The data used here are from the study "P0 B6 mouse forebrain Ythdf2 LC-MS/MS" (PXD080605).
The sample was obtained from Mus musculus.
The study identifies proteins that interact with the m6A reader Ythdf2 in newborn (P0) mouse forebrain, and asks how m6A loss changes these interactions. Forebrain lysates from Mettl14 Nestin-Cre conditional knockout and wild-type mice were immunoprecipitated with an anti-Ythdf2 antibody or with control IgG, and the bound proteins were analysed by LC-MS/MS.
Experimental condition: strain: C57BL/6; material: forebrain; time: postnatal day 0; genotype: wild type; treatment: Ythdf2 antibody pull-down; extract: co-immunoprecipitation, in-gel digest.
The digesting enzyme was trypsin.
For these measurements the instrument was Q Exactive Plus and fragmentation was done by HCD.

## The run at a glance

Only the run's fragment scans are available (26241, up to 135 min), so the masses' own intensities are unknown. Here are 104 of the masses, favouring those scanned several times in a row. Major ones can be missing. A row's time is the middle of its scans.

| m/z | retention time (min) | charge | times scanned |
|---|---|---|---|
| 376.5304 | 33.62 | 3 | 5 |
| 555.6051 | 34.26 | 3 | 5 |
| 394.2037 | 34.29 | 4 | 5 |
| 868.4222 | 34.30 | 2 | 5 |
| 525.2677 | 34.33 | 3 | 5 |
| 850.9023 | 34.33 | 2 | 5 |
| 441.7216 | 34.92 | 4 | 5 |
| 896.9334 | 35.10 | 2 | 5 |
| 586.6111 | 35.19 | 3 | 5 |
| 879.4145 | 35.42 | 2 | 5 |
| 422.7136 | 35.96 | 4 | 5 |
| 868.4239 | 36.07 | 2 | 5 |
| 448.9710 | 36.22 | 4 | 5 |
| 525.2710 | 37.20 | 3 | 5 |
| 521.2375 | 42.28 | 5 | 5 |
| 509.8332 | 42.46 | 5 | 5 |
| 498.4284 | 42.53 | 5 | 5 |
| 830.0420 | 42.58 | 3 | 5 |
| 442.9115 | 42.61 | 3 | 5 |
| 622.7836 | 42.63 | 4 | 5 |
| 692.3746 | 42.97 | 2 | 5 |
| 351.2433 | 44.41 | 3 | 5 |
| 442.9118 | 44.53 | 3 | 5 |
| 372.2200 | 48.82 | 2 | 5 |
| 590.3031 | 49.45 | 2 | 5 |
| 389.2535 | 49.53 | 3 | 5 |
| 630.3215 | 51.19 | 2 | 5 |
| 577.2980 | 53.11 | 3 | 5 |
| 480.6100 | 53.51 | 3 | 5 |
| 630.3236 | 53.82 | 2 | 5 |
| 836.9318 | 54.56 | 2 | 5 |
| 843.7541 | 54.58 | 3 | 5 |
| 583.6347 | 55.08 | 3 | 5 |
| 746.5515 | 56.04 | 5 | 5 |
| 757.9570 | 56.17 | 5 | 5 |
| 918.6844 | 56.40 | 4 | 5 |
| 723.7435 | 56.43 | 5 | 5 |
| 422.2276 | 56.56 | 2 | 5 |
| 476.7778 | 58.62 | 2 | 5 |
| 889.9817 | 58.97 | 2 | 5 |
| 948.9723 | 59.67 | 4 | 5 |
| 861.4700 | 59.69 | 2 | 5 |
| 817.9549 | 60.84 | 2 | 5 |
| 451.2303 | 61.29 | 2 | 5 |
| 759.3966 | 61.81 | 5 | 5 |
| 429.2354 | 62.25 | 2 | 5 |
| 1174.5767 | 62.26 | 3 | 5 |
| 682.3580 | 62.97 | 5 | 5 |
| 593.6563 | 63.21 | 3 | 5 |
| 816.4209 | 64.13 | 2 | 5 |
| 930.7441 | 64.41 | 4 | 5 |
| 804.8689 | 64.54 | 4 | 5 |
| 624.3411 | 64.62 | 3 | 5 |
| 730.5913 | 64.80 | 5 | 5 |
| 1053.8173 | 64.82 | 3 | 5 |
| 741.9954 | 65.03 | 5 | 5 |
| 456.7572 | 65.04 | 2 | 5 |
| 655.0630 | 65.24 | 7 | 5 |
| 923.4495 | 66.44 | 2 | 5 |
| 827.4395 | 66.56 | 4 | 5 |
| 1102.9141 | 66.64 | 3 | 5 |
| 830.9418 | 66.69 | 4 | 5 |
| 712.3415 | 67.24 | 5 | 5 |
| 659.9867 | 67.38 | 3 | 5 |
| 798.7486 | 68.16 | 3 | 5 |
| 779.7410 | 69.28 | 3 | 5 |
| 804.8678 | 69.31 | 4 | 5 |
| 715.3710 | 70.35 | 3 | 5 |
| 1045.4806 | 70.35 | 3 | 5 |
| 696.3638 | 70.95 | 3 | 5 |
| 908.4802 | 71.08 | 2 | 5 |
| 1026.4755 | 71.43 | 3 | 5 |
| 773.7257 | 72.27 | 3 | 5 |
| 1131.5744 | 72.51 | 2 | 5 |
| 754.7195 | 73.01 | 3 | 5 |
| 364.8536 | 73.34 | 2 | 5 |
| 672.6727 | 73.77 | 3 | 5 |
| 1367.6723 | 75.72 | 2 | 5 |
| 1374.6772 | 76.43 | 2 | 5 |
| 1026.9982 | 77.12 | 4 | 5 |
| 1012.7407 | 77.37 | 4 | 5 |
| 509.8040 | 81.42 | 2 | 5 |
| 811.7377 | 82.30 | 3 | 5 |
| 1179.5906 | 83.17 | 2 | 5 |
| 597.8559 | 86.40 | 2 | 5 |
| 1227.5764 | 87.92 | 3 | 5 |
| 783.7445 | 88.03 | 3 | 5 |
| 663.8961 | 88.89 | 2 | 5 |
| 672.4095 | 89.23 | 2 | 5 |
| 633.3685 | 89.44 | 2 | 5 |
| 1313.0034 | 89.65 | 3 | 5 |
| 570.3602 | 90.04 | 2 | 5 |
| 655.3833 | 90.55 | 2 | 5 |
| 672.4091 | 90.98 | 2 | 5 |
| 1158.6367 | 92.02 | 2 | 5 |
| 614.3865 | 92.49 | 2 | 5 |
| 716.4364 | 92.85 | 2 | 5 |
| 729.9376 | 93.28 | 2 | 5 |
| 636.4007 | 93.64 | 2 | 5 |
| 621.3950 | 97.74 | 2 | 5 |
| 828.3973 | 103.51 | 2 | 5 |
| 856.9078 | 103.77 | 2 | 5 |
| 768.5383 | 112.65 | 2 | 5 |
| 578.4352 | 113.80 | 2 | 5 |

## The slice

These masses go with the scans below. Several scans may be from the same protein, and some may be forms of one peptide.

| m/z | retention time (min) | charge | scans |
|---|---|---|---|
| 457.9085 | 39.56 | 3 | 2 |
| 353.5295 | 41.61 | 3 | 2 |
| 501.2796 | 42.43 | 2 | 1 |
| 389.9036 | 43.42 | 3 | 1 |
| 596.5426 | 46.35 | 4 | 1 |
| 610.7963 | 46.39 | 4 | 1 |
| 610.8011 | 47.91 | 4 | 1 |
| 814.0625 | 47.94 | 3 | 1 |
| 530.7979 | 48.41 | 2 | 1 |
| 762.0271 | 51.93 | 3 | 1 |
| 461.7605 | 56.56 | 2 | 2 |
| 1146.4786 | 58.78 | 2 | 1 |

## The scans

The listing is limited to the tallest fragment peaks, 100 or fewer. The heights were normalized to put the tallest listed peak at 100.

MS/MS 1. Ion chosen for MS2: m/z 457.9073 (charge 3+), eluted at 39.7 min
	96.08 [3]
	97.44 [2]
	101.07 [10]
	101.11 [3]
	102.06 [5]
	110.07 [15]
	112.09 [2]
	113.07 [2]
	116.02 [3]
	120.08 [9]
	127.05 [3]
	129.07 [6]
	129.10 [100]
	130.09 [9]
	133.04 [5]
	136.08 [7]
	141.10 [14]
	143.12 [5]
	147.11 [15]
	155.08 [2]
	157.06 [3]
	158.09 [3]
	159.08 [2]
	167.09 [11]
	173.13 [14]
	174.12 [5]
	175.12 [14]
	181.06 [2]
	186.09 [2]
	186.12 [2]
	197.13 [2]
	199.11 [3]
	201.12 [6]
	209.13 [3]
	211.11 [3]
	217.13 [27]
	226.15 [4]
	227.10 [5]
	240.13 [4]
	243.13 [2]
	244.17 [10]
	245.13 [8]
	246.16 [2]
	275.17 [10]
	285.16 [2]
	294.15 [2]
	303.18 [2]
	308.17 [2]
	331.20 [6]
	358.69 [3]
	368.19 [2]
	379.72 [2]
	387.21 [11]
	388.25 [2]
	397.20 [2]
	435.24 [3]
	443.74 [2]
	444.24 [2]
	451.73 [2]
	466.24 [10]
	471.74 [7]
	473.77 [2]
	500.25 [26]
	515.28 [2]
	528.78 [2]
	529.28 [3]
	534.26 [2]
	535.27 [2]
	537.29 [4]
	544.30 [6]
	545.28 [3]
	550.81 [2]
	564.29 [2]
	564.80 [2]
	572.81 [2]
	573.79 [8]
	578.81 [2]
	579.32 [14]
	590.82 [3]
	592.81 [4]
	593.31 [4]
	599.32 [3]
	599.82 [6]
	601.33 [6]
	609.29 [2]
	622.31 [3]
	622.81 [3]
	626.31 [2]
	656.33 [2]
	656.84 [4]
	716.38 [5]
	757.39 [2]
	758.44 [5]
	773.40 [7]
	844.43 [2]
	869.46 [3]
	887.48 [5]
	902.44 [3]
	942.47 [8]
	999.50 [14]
Best candidate: KPFPEH[Carbamidomethyl]LYQR
Conf.: 0.30
Not ruled out: KPFPE[Carbamidomethyl]HLYQR, 0.10
Protein: Dihydropyrimidinase-related protein 1 (Crmp1, P97427), if the peptide is right
Assignments, assuming the first:
y1 175.12
y2 303.18
y3 466.24
y4 579.32
y5 773.40
y5^2 387.21
y6 902.44
y6^2 451.73
y7 999.50
y7^2 500.25
y8^2 573.79
y9^2 622.31
b2 226.15
b5 599.32
b6^2 397.20
b8^2 535.27
y1-NH3 158.09
b2-NH3 209.13
a1 101.11
internal PEH[Carbamidomethyl]L 534.26
immonium Q 101.07
immonium E 102.06
immonium H 110.07
immonium R-NH3 112.09
immonium F 120.08
immonium Y 136.08
y9^2 iso1 622.81

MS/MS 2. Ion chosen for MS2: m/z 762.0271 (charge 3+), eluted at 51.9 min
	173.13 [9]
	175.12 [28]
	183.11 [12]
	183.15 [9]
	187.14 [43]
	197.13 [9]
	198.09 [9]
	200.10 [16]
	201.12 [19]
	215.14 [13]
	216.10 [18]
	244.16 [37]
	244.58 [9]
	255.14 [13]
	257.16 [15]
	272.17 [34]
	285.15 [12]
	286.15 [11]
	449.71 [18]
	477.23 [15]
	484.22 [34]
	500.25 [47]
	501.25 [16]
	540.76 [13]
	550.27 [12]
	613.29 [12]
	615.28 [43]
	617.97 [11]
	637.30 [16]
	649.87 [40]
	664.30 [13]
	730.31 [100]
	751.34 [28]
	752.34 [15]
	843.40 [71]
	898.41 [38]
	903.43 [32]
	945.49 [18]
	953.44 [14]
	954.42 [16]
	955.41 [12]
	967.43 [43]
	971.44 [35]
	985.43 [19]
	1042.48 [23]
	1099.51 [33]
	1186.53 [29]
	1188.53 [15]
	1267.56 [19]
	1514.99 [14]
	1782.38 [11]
Best candidate: [Carbamidomethyl]-NLHQSNFSLSGAQIDDNNPR
Conf.: 0.70
Not ruled out: -
Protein: Dihydropyrimidinase-related protein 1 (Crmp1, P97427), if the peptide is right
Assignments:
y1 175.12
y2 272.17
y4 500.25
y5 615.28
y6 730.31
y7 843.40
y8 971.44
y9 1042.48
y10 1099.51
y11 1186.53
b2 285.15
b4 550.27
b5 637.30
b6 751.34
b7 898.41
b7^2 449.71
b8 985.43
y2-NH3 255.14
y8-H2O 953.44
y8-NH3 954.42
y8-H2O^2 477.23
b8-H2O 967.43
b8-H2O^2 484.22
b9-H2O^2 540.76
a2 257.16
internal SL-CO 173.13
internal SL-H2O 183.11
internal QS-H2O 198.09
internal AQ 200.10
internal SL 201.12
internal QS 216.10

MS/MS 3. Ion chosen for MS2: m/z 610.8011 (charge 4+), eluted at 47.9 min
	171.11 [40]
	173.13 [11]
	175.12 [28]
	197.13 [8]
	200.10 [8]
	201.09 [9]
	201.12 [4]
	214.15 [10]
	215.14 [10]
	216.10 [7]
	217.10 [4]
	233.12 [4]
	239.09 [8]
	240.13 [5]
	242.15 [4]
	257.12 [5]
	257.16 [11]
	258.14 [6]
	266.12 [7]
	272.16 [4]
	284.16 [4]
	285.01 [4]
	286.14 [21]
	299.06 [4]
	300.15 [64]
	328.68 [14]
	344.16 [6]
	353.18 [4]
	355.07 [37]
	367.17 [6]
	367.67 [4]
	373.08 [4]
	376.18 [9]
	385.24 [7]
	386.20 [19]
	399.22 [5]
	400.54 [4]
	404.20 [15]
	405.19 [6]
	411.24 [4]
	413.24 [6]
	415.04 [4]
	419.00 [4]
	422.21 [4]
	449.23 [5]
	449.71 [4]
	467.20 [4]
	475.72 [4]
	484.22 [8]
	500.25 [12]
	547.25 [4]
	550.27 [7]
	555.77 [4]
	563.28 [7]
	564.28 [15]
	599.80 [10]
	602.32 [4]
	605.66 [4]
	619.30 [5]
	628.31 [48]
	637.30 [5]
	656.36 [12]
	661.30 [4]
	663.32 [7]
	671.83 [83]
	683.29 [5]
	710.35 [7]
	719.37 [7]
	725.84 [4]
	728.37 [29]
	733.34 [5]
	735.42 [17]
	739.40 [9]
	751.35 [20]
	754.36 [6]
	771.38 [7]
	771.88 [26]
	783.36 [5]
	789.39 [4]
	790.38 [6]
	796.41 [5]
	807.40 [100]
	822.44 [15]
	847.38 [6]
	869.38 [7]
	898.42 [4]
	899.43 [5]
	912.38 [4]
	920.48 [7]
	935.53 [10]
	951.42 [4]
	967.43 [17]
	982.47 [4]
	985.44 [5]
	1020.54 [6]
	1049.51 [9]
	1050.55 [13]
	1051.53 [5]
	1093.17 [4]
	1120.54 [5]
Best candidate: [Carbamidomethyl]-NLHQSNFSLSGAQIDDNNPRR
Conf.: 0.55
Not ruled out: NLH[Carbamidomethyl]QSNFSLSGAQIDDNNPRR, 0.15
Protein: Dihydropyrimidinase-related protein 1 (Crmp1, P97427), if the peptide is right
Assignments, assuming the first:
y1 175.12
y5 656.36
y5^2 328.68
y6 771.38
y6^2 386.20
y8^2 500.25
y9^2 564.28
y10^2 599.80
y11^2 628.31
y12^2 671.83
y13^2 728.37
y14^2 771.88
b3 422.21
b4 550.27
b5 637.30
b6 751.35
b6^2 376.18
b7 898.42
b7^2 449.71
b8 985.44
y3-NH3 411.24
y6-NH3 754.36
y7-NH3 869.38
y8-NH3 982.47
y9-NH3^2 555.77
y12-NH3^2 663.32
y13-H2O^2 719.37
b3-H2O 404.20
b3-NH3 405.19
b5-H2O 619.30
b6-H2O 733.34
b6-H2O^2 367.17
b6-NH3^2 367.67
b8-H2O 967.43
b8-H2O^2 484.22
a2 257.16
internal SL-CO 173.13
internal AQ 200.10
internal SL 201.12
internal QI-CO 214.15
internal QS 216.10
internal LSG-H2O 240.13
internal QI 242.15
internal GAQ 257.12
internal LSG 258.14
internal HQ 266.12
internal SGAQ 344.16
internal HQSN 467.20
b7 iso1 899.43

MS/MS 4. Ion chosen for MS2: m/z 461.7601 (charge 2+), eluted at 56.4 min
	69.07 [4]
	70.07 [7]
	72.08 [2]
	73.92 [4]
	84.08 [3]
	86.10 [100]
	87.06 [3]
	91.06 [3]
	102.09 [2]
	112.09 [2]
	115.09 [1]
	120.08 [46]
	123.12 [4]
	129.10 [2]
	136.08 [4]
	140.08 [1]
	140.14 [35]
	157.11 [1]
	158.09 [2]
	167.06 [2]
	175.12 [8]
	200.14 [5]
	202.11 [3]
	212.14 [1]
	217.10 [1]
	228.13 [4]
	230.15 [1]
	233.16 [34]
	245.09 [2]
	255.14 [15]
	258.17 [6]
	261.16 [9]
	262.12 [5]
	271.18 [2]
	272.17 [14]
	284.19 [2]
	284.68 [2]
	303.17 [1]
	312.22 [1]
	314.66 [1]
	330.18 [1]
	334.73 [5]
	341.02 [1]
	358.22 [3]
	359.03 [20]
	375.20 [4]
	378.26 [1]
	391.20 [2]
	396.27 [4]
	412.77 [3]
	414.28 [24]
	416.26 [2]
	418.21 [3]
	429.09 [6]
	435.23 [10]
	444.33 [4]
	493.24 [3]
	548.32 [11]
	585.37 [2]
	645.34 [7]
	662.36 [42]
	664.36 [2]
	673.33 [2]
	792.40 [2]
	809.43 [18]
Best candidate: IFNLYPR
Conf.: 0.99
Not ruled out: -
Protein: Dihydropyrimidinase-related protein 1 (Crmp1, P97427) (or a close relative)
Assignments:
y1 175.12
y2 272.17
y3 435.23
y4 548.32
y5 662.36
y6 809.43
b2 261.16
b3 375.20
y1-H2O 157.11
y1-NH3 158.09
y2-NH3 255.14
y3-NH3 418.21
y5-NH3 645.34
y6-NH3 792.40
a2 233.16
internal NL-CO 200.14
internal NL 228.13
internal FN 262.12
internal NLY 391.20
immonium P 70.07
immonium L/I 86.10
immonium N 87.06
immonium R-NH3 112.09
immonium F 120.08
immonium Y 136.08

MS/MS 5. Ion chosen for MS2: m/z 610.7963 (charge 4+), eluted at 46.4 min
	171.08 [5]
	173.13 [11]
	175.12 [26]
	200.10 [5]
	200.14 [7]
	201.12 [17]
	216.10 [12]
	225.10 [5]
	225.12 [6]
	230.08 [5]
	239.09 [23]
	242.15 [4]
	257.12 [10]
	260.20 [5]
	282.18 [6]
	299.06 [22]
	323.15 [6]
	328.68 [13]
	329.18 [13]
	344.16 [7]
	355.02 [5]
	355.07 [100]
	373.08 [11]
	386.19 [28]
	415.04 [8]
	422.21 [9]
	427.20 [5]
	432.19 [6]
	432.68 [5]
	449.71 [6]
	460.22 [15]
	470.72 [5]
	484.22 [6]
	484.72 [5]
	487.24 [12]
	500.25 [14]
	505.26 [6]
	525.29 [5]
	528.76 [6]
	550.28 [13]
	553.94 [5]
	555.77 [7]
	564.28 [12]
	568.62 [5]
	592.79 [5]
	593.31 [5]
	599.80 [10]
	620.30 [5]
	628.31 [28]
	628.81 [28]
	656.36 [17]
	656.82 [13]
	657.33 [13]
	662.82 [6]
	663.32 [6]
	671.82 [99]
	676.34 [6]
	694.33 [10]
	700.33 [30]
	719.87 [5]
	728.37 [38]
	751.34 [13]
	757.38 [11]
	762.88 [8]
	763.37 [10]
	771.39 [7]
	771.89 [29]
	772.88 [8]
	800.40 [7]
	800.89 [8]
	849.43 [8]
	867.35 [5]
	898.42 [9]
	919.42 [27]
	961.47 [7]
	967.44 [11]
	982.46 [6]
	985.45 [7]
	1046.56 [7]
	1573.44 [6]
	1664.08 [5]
Best candidate: [Carbamidomethyl]-NLHQSNFSLSGAQIDDNNPRR
Conf.: 0.55
Not ruled out: NLH[Carbamidomethyl]QSNFSLSGAQIDDNNPRR, 0.15
Protein: Dihydropyrimidinase-related protein 1 (Crmp1, P97427), if the peptide is right
Assignments, assuming the first:
y1 175.12
y5 656.36
y5^2 328.68
y6 771.39
y6^2 386.19
y8^2 500.25
y9^2 564.28
y10^2 599.80
y11^2 628.31
y12^2 671.82
y13^2 728.37
y14^2 771.89
b3 422.21
b4 550.28
b6 751.34
b7 898.42
b7^2 449.71
b8 985.45
y4-NH3 525.29
y8-NH3 982.46
y9-NH3^2 555.77
y12-H2O^2 662.82
y12-NH3^2 663.32
y13-NH3^2 719.87
y14-H2O^2 762.88
y14-NH3^2 763.37
b8-H2O 967.44
b8-H2O^2 484.22
b8-NH3^2 484.72
internal SL-CO 173.13
internal AQ 200.10
internal SL 201.12
internal QS 216.10
internal DN 230.08
internal QI 242.15
internal GAQ 257.12
internal LSGA 329.18
internal SGAQ 344.16
y11^2 iso1 628.81

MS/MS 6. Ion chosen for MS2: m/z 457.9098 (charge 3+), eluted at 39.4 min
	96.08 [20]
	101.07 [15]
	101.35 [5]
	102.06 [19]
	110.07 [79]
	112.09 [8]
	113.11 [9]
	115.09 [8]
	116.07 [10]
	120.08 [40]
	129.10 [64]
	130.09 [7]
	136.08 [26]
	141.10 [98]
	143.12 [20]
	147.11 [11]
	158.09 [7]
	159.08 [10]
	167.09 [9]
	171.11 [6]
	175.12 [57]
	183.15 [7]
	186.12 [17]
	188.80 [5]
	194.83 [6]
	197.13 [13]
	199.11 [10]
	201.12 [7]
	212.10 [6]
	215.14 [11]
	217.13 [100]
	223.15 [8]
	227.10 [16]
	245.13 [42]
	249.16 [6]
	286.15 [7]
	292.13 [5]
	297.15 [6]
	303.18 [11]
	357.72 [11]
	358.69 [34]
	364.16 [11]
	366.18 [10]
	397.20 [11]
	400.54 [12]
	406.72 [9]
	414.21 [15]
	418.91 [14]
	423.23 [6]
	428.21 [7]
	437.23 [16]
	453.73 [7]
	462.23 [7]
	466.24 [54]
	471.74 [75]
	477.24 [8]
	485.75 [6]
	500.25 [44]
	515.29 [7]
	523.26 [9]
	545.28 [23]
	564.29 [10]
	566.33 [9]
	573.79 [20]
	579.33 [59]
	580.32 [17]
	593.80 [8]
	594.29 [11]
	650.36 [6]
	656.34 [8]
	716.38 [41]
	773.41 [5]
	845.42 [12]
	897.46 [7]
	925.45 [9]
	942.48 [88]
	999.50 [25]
Best candidate: [Carbamidomethyl]-KPFPEHLYQR
Conf.: 0.75
Not ruled out: K[Carbamidomethyl]PFPEHLYQR, 0.15
Protein: Dihydropyrimidinase-related protein 1 (Crmp1, P97427)
Assignments, assuming the first:
y1 175.12
y2 303.18
y3 466.24
y4 579.33
y5 716.38
y5^2 358.69
y6 845.42
y7 942.48
y7^2 471.74
y8^2 545.28
y9^2 593.80
b1 186.12
b5 656.34
b6^2 397.20
y1-NH3 158.09
y2-NH3 286.15
y6-H2O^2 414.21
y7-NH3 925.45
internal PE-CO 199.11
internal PF-CO 217.13
internal PE 227.10
internal PF 245.13
internal YQ 292.13
internal PEH 364.16
internal PEHL 477.24
immonium Q 101.07
immonium E 102.06
immonium H 110.07
immonium R-NH3 112.09
immonium F 120.08
immonium Y 136.08

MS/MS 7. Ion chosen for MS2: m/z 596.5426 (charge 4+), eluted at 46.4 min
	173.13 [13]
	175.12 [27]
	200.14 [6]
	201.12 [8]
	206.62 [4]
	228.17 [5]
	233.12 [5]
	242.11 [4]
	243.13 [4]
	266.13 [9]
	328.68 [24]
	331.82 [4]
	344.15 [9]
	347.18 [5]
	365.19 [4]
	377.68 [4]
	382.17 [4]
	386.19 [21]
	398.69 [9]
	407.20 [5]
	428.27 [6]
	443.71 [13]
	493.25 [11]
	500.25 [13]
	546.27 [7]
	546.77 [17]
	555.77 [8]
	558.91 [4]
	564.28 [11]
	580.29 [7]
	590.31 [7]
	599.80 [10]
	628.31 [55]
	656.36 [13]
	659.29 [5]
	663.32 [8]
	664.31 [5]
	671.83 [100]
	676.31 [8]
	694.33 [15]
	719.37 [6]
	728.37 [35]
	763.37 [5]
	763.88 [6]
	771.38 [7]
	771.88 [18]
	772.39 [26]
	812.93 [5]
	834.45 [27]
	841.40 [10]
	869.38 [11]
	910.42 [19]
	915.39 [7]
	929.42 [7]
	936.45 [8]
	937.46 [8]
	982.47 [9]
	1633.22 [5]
Best candidate: NLHQSNFSLSGAQIDDNNPRR
Conf.: 0.99
Not ruled out: -
Protein: Dihydropyrimidinase-related protein 1 (Crmp1, P97427)
Assignments:
y1 175.12
y3 428.27
y5 656.36
y5^2 328.68
y6 771.38
y6^2 386.19
y7^2 443.71
y8^2 500.25
y9^2 564.28
y10^2 599.80
y11^2 628.31
y12^2 671.83
y13^2 728.37
y14^2 771.88
b3 365.19
b4 493.25
b5 580.29
b6 694.33
b7 841.40
y6-NH3^2 377.68
y7-NH3 869.38
y8-NH3 982.47
y12-NH3^2 663.32
y13-H2O^2 719.37
y14-NH3^2 763.37
b3-H2O 347.18
b6-H2O 676.31
b8-H2O 910.42
b10-H2O^2 555.77
a2 200.14
internal SL-CO 173.13
internal SL 201.12
internal HQ 266.13
internal SGAQ 344.15
y14^2 iso1 772.39

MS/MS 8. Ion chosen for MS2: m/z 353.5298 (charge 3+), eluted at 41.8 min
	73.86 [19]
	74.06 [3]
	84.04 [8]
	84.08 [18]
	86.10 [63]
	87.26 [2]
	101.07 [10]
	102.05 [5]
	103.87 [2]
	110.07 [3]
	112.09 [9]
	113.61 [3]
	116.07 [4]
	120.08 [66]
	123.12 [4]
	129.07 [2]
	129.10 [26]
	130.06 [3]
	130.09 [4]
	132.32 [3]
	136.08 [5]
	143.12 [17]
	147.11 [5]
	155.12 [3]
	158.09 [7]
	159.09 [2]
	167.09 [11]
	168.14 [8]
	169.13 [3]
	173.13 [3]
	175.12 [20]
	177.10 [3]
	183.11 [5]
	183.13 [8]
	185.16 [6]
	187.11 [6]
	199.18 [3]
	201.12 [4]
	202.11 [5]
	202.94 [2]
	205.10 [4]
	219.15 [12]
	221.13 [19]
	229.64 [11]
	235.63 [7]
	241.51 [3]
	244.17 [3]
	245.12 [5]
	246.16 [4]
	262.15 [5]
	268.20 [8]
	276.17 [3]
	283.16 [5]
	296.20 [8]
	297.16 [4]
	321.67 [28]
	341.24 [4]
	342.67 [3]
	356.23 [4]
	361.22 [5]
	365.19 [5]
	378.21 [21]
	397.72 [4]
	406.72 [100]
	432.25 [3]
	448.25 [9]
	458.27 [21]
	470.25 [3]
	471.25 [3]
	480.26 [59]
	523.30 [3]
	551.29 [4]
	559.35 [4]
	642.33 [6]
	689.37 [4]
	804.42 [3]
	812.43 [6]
Best candidate: VFGLH[Carbamidomethyl]SVSR
Conf.: 0.90
Not ruled out: -
Protein: Dihydropyrimidinase-related protein 1 (Crmp1, P97427)
Assignments:
y1 175.12
y2 262.15
y3 361.22
y4 448.25
y5 642.33
y5^2 321.67
y6^2 378.21
y7 812.43
y7^2 406.72
y8^2 480.26
y1-NH3 158.09
y2-NH3 245.12
y7-H2O^2 397.72
y8-H2O^2 471.25
b5-H2O^2 297.16
a2 219.15
a3 276.17
internal FG-CO 177.10
internal SV 187.11
internal FG 205.10
internal GLH[Carbamidomethyl] 365.19
immonium L/I 86.10
immonium H 110.07
immonium R-NH3 112.09
immonium F 120.08

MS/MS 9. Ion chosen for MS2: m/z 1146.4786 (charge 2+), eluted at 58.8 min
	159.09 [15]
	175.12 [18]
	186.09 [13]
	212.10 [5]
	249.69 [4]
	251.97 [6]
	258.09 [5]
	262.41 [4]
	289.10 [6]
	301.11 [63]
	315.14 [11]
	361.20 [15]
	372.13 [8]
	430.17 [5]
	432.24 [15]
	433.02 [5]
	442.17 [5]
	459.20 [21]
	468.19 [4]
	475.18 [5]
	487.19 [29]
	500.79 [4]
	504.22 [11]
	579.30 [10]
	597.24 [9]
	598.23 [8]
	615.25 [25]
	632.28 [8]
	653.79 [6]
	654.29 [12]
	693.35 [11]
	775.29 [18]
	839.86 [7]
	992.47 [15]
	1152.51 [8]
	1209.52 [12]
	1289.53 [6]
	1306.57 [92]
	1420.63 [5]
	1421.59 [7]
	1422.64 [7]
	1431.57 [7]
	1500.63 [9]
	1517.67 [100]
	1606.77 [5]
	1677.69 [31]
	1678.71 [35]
Best candidate: [Carbamidomethyl]-AGDWQC[Carbamidomethyl]PNPGC[Carbamidomethyl]GNQNFAWR
Conf.: 0.70
Not ruled out: -
Protein: RNA-binding protein EWS (Ewsr1, Q61545), if the peptide is right
Assignments:
y1 175.12
y2 361.20
y3 432.24
y4 579.30
y5 693.35
y8 992.47
y9 1152.51
y10 1209.52
y11 1306.57
y11^2 653.79
y12 1420.63
y13 1517.67
y14 1677.69
b2 186.09
b3 301.11
b4 487.19
b5 615.25
b6 775.29
y11-NH3 1289.53
y13-NH3 1500.63
b5-H2O 597.24
b5-NH3 598.23
a4 459.20
internal PN 212.10
internal C[Carbamidomethyl]P 258.09
internal QC[Carbamidomethyl] 289.10
internal WQ 315.14
internal C[Carbamidomethyl]PN 372.13
internal DWQ 430.17
internal WQC[Carbamidomethyl] 475.18
internal NQNF 504.22
immonium W 159.09

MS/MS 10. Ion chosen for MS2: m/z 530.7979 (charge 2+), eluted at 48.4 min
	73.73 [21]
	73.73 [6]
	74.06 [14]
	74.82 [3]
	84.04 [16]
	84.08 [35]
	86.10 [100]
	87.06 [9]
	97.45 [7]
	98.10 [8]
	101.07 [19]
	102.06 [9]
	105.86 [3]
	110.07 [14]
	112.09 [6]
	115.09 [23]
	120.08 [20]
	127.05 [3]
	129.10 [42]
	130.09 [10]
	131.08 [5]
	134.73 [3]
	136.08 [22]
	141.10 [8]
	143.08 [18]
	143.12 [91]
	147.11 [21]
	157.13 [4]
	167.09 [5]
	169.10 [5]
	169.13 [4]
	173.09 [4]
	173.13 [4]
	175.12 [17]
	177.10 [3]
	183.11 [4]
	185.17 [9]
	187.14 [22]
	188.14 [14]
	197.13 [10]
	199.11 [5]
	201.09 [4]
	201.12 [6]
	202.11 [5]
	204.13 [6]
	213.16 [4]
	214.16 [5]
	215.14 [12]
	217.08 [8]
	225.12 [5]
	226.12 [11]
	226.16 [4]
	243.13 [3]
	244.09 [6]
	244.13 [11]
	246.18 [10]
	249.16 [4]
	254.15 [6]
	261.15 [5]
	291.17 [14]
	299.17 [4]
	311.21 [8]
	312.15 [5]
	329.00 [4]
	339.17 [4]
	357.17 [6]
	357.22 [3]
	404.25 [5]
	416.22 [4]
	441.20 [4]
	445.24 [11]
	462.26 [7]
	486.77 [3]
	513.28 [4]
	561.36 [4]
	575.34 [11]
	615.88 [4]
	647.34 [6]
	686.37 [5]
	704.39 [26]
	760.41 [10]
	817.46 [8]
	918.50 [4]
Best candidate: AATLELSEVK
Conf.: 0.99
Not ruled out: -
Protein: Golgin subfamily A member 3 (Golga3, P55937)
Assignments:
y1 147.11
y2 246.18
y4 462.26
y5 575.34
y6 704.39
y7 817.46
y8 918.50
b2 143.08
b3 244.13
b4 357.22
b7 686.37
y1-H2O 129.10
y1-NH3 130.09
y9-NH3^2 486.77
b3-H2O 226.12
a2 115.09
immonium T 74.06
immonium E-H2O 84.04
immonium K-NH3 84.08
immonium L/I 86.10
immonium E 102.06

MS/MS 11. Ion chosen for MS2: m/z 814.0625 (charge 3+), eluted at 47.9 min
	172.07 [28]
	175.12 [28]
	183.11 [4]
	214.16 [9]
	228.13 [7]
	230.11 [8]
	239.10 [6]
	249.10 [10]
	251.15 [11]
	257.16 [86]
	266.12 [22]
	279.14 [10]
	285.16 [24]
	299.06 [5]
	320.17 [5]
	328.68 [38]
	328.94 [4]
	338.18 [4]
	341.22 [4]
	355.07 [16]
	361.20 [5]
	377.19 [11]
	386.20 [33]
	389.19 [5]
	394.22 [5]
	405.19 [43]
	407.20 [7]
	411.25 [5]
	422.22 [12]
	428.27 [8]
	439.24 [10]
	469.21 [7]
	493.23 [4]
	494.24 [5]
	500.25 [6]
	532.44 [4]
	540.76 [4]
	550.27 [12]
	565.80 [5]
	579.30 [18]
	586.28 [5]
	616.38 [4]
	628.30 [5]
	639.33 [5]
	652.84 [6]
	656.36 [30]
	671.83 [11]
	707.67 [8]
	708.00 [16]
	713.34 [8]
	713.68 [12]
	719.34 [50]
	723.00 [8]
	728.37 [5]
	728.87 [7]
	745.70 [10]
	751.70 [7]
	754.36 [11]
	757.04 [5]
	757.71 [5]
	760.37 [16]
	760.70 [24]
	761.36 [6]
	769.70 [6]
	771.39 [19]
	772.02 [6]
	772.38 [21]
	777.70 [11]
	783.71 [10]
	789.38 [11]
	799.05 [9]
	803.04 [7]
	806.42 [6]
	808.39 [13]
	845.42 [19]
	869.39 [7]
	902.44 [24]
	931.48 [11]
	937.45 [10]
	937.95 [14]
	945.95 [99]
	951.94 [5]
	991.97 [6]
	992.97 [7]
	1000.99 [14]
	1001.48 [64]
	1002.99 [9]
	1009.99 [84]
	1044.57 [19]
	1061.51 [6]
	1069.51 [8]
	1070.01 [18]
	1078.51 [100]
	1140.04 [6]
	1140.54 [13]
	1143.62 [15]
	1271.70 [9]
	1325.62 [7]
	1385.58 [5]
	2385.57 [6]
Against scan 7, this peptide measures about 57.02 Da heavier. Recurring here: that scan's y3, y5, y5^2, y6, y6^2, y8^2, y12^2 and y13^2. Shifted by that mass: that scan's b3 to 422.22, b4 to 550.27.
Best candidate: [Carbamidomethyl]-NLHQSNFSLSGAQIDDNNPRR
Conf.: 0.85
Not ruled out: -
Protein: Dihydropyrimidinase-related protein 1 (Crmp1, P97427)
Assignments:
y1 175.12
y3 428.27
y5 656.36
y5^2 328.68
y6 771.39
y6^2 386.20
y8^2 500.25
y12^2 671.83
y13^2 728.37
y15^2 845.42
y16^2 902.44
y17^2 945.95
y18^2 1009.99
y19^2 1078.51
y19^3 719.34
y20^3 757.04
b1 172.07
b2 285.16
b3 422.22
b4 550.27
b8^2 493.23
y3-NH3 411.25
y5-NH3 639.33
y5-NH3^2 320.17
y6-NH3 754.36
y6-H2O^2 377.19
y7-NH3 869.39
y12-NH3 1325.62
y17-NH3^2 937.45
y18-H2O^2 1000.99
y18-NH3^2 1001.48
y19-H2O^2 1069.51
y19-NH3^2 1070.01
b3-NH3 405.19
b9-H2O^2 540.76
a2 257.16
a3 394.22
precursor-NH3^3 808.39
internal LH 251.15
internal HQ 266.12
y17-NH3^2 iso1 937.95

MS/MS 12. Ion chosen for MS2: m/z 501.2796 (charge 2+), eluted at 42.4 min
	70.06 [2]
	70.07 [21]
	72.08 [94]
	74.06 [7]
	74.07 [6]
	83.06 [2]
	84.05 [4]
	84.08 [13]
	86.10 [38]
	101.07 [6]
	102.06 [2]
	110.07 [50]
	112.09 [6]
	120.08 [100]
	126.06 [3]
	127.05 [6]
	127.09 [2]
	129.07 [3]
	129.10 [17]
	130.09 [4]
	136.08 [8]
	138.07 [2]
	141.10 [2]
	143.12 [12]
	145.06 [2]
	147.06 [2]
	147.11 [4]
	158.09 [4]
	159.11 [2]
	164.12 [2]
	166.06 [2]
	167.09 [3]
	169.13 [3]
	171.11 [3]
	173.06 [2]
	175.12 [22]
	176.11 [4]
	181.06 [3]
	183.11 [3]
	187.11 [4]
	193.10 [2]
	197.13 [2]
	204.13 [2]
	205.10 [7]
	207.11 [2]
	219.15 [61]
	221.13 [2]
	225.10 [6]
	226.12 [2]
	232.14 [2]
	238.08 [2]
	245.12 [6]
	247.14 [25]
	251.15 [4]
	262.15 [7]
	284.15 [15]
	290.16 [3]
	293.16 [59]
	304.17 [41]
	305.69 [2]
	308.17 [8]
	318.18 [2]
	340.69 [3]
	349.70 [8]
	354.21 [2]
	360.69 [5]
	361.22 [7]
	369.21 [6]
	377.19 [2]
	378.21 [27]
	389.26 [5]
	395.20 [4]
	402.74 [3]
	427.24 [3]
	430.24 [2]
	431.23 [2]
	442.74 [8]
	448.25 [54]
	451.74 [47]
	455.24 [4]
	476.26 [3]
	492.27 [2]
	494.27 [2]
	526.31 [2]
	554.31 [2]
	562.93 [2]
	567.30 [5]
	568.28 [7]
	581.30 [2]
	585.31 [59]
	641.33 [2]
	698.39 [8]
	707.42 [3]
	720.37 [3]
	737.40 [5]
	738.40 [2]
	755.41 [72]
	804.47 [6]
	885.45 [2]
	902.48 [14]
Compared with scan 8, the neutral mass is about 57.02 Da lighter. The peaks in common include that scan's y1, y2 and y4. Shifted by that mass, divided by the ion's charge: that scan's y5 to 585.31, y5^2 to 293.16, y6^2 to 349.70, y7 to 755.41, y7^2 to 378.21.
Best candidate: VFGLHSVSR
Conf.: 0.99
Not ruled out: -
Protein: Dihydropyrimidinase-related protein 1 (Crmp1, P97427)
Assignments:
y1 175.12
y2 262.15
y4 448.25
y5 585.31
y5^2 293.16
y6 698.39
y6^2 349.70
y7 755.41
y7^2 378.21
y8 902.48
y8^2 451.74
b2 247.14
b3 304.17
b5 554.31
b6 641.33
y1-NH3 158.09
y2-NH3 245.12
y4-H2O 430.24
y5-H2O 567.30
y5-NH3 568.28
y5-H2O^2 284.15
y6-H2O^2 340.69
y7-H2O 737.40
y7-NH3 738.40
y7-H2O^2 369.21
y8-NH3 885.45
y8-H2O^2 442.74
a2 219.15
a5 526.31
precursor-H2O^2 492.27
internal GL-CO 143.12
internal SV-CO 159.11
internal GL 171.11
internal SV 187.11
internal FG 205.10
internal HS 225.10
internal LH 251.15
internal GLH 308.17
internal FGL 318.18
internal GLHS 395.20
internal FGLH 455.24
immonium V 72.08
immonium L/I 86.10
immonium H 110.07
immonium R-NH3 112.09
immonium F 120.08

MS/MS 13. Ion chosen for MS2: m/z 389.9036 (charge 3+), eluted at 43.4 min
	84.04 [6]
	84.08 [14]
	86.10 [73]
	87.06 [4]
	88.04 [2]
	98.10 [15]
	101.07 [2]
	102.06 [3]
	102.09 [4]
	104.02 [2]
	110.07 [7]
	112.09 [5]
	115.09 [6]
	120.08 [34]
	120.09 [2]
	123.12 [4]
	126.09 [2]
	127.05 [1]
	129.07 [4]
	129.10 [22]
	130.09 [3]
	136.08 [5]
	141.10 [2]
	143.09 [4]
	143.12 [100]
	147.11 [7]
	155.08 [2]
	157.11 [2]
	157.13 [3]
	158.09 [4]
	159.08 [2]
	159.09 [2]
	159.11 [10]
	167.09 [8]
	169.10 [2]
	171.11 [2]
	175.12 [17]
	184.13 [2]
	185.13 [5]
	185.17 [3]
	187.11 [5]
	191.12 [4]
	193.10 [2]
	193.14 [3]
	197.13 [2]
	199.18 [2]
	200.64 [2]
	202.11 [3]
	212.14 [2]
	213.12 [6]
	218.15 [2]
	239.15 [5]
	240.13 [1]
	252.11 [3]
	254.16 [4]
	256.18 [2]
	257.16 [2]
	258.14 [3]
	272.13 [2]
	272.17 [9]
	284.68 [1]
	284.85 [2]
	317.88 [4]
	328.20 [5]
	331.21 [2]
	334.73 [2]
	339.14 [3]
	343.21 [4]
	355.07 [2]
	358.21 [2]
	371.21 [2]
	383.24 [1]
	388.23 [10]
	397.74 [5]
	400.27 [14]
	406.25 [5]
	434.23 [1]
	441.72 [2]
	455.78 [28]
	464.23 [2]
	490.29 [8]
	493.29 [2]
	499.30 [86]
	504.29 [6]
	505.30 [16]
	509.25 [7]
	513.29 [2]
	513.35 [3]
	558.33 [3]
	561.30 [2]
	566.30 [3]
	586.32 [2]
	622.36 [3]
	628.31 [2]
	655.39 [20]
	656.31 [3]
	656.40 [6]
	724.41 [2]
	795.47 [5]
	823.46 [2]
Best candidate: [Carbamidomethyl]-LSVRPGIGGVR
Conf.: 0.85
Not ruled out: -
Protein: Polymerase delta-interacting protein 3 (Poldip3, Q8BG81)
Assignments:
y1 175.12
y3 331.21
y4 388.23
y6 558.33
y7 655.39
y7^2 328.20
y8^2 406.25
y9^2 455.78
y10^2 499.30
b1 171.11
b2 258.14
b4^2 257.16
y1-H2O 157.11
y1-NH3 158.09
y2-H2O 256.18
y4-NH3 371.21
y8-NH3^2 397.74
y10-H2O^2 490.29
b2-H2O 240.13
a1 143.12
internal PG 155.08
internal SV-CO 159.11
internal SV-H2O 169.10
internal SV 187.11
internal RP 254.16
internal SVR 343.21
immonium L/I 86.10
immonium R-NH3 112.09

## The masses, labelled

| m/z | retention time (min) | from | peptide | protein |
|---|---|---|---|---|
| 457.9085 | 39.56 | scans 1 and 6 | [Carbamidomethyl]-KPFPEHLYQR (site uncertain) | Crmp1 |
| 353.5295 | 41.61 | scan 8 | VFGLH[Carbamidomethyl]SVSR | Crmp1 |
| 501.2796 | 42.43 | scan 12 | VFGLHSVSR | Crmp1 |
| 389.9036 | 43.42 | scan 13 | [Carbamidomethyl]-LSVRPGIGGVR | Poldip3 |
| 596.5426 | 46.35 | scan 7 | NLHQSNFSLSGAQIDDNNPRR | Crmp1 |
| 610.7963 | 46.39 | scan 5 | [Carbamidomethyl]-NLHQSNFSLSGAQIDDNNPRR (uncertain) | Crmp1, if the peptide is right |
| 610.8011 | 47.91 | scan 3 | [Carbamidomethyl]-NLHQSNFSLSGAQIDDNNPRR (uncertain) | Crmp1, if the peptide is right |
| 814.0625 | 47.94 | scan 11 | [Carbamidomethyl]-NLHQSNFSLSGAQIDDNNPRR | Crmp1 |
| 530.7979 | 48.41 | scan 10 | AATLELSEVK | Golga3 |
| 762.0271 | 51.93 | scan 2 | [Carbamidomethyl]-NLHQSNFSLSGAQIDDNNPR (uncertain) | Crmp1, if the peptide is right |
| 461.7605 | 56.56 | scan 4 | IFNLYPR | Crmp1 (or a close relative) |
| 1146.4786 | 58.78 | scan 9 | [Carbamidomethyl]-AGDWQC[Carbamidomethyl]PNPGC[Carbamidomethyl]GNQNFAWR (uncertain) | Ewsr1, if the peptide is right |

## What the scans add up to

- Scans 4, 6, 7, 8, 11 and 12: 4 peptides of Dihydropyrimidinase-related protein 1 (Crmp1, P97427). These scans cover residues 391-397, 472-481, 488-496 and 533-553 of its 572 residues. 1 of the peptides could also come from a close relative. Scans 1, 2, 3 and 5 may belong here too.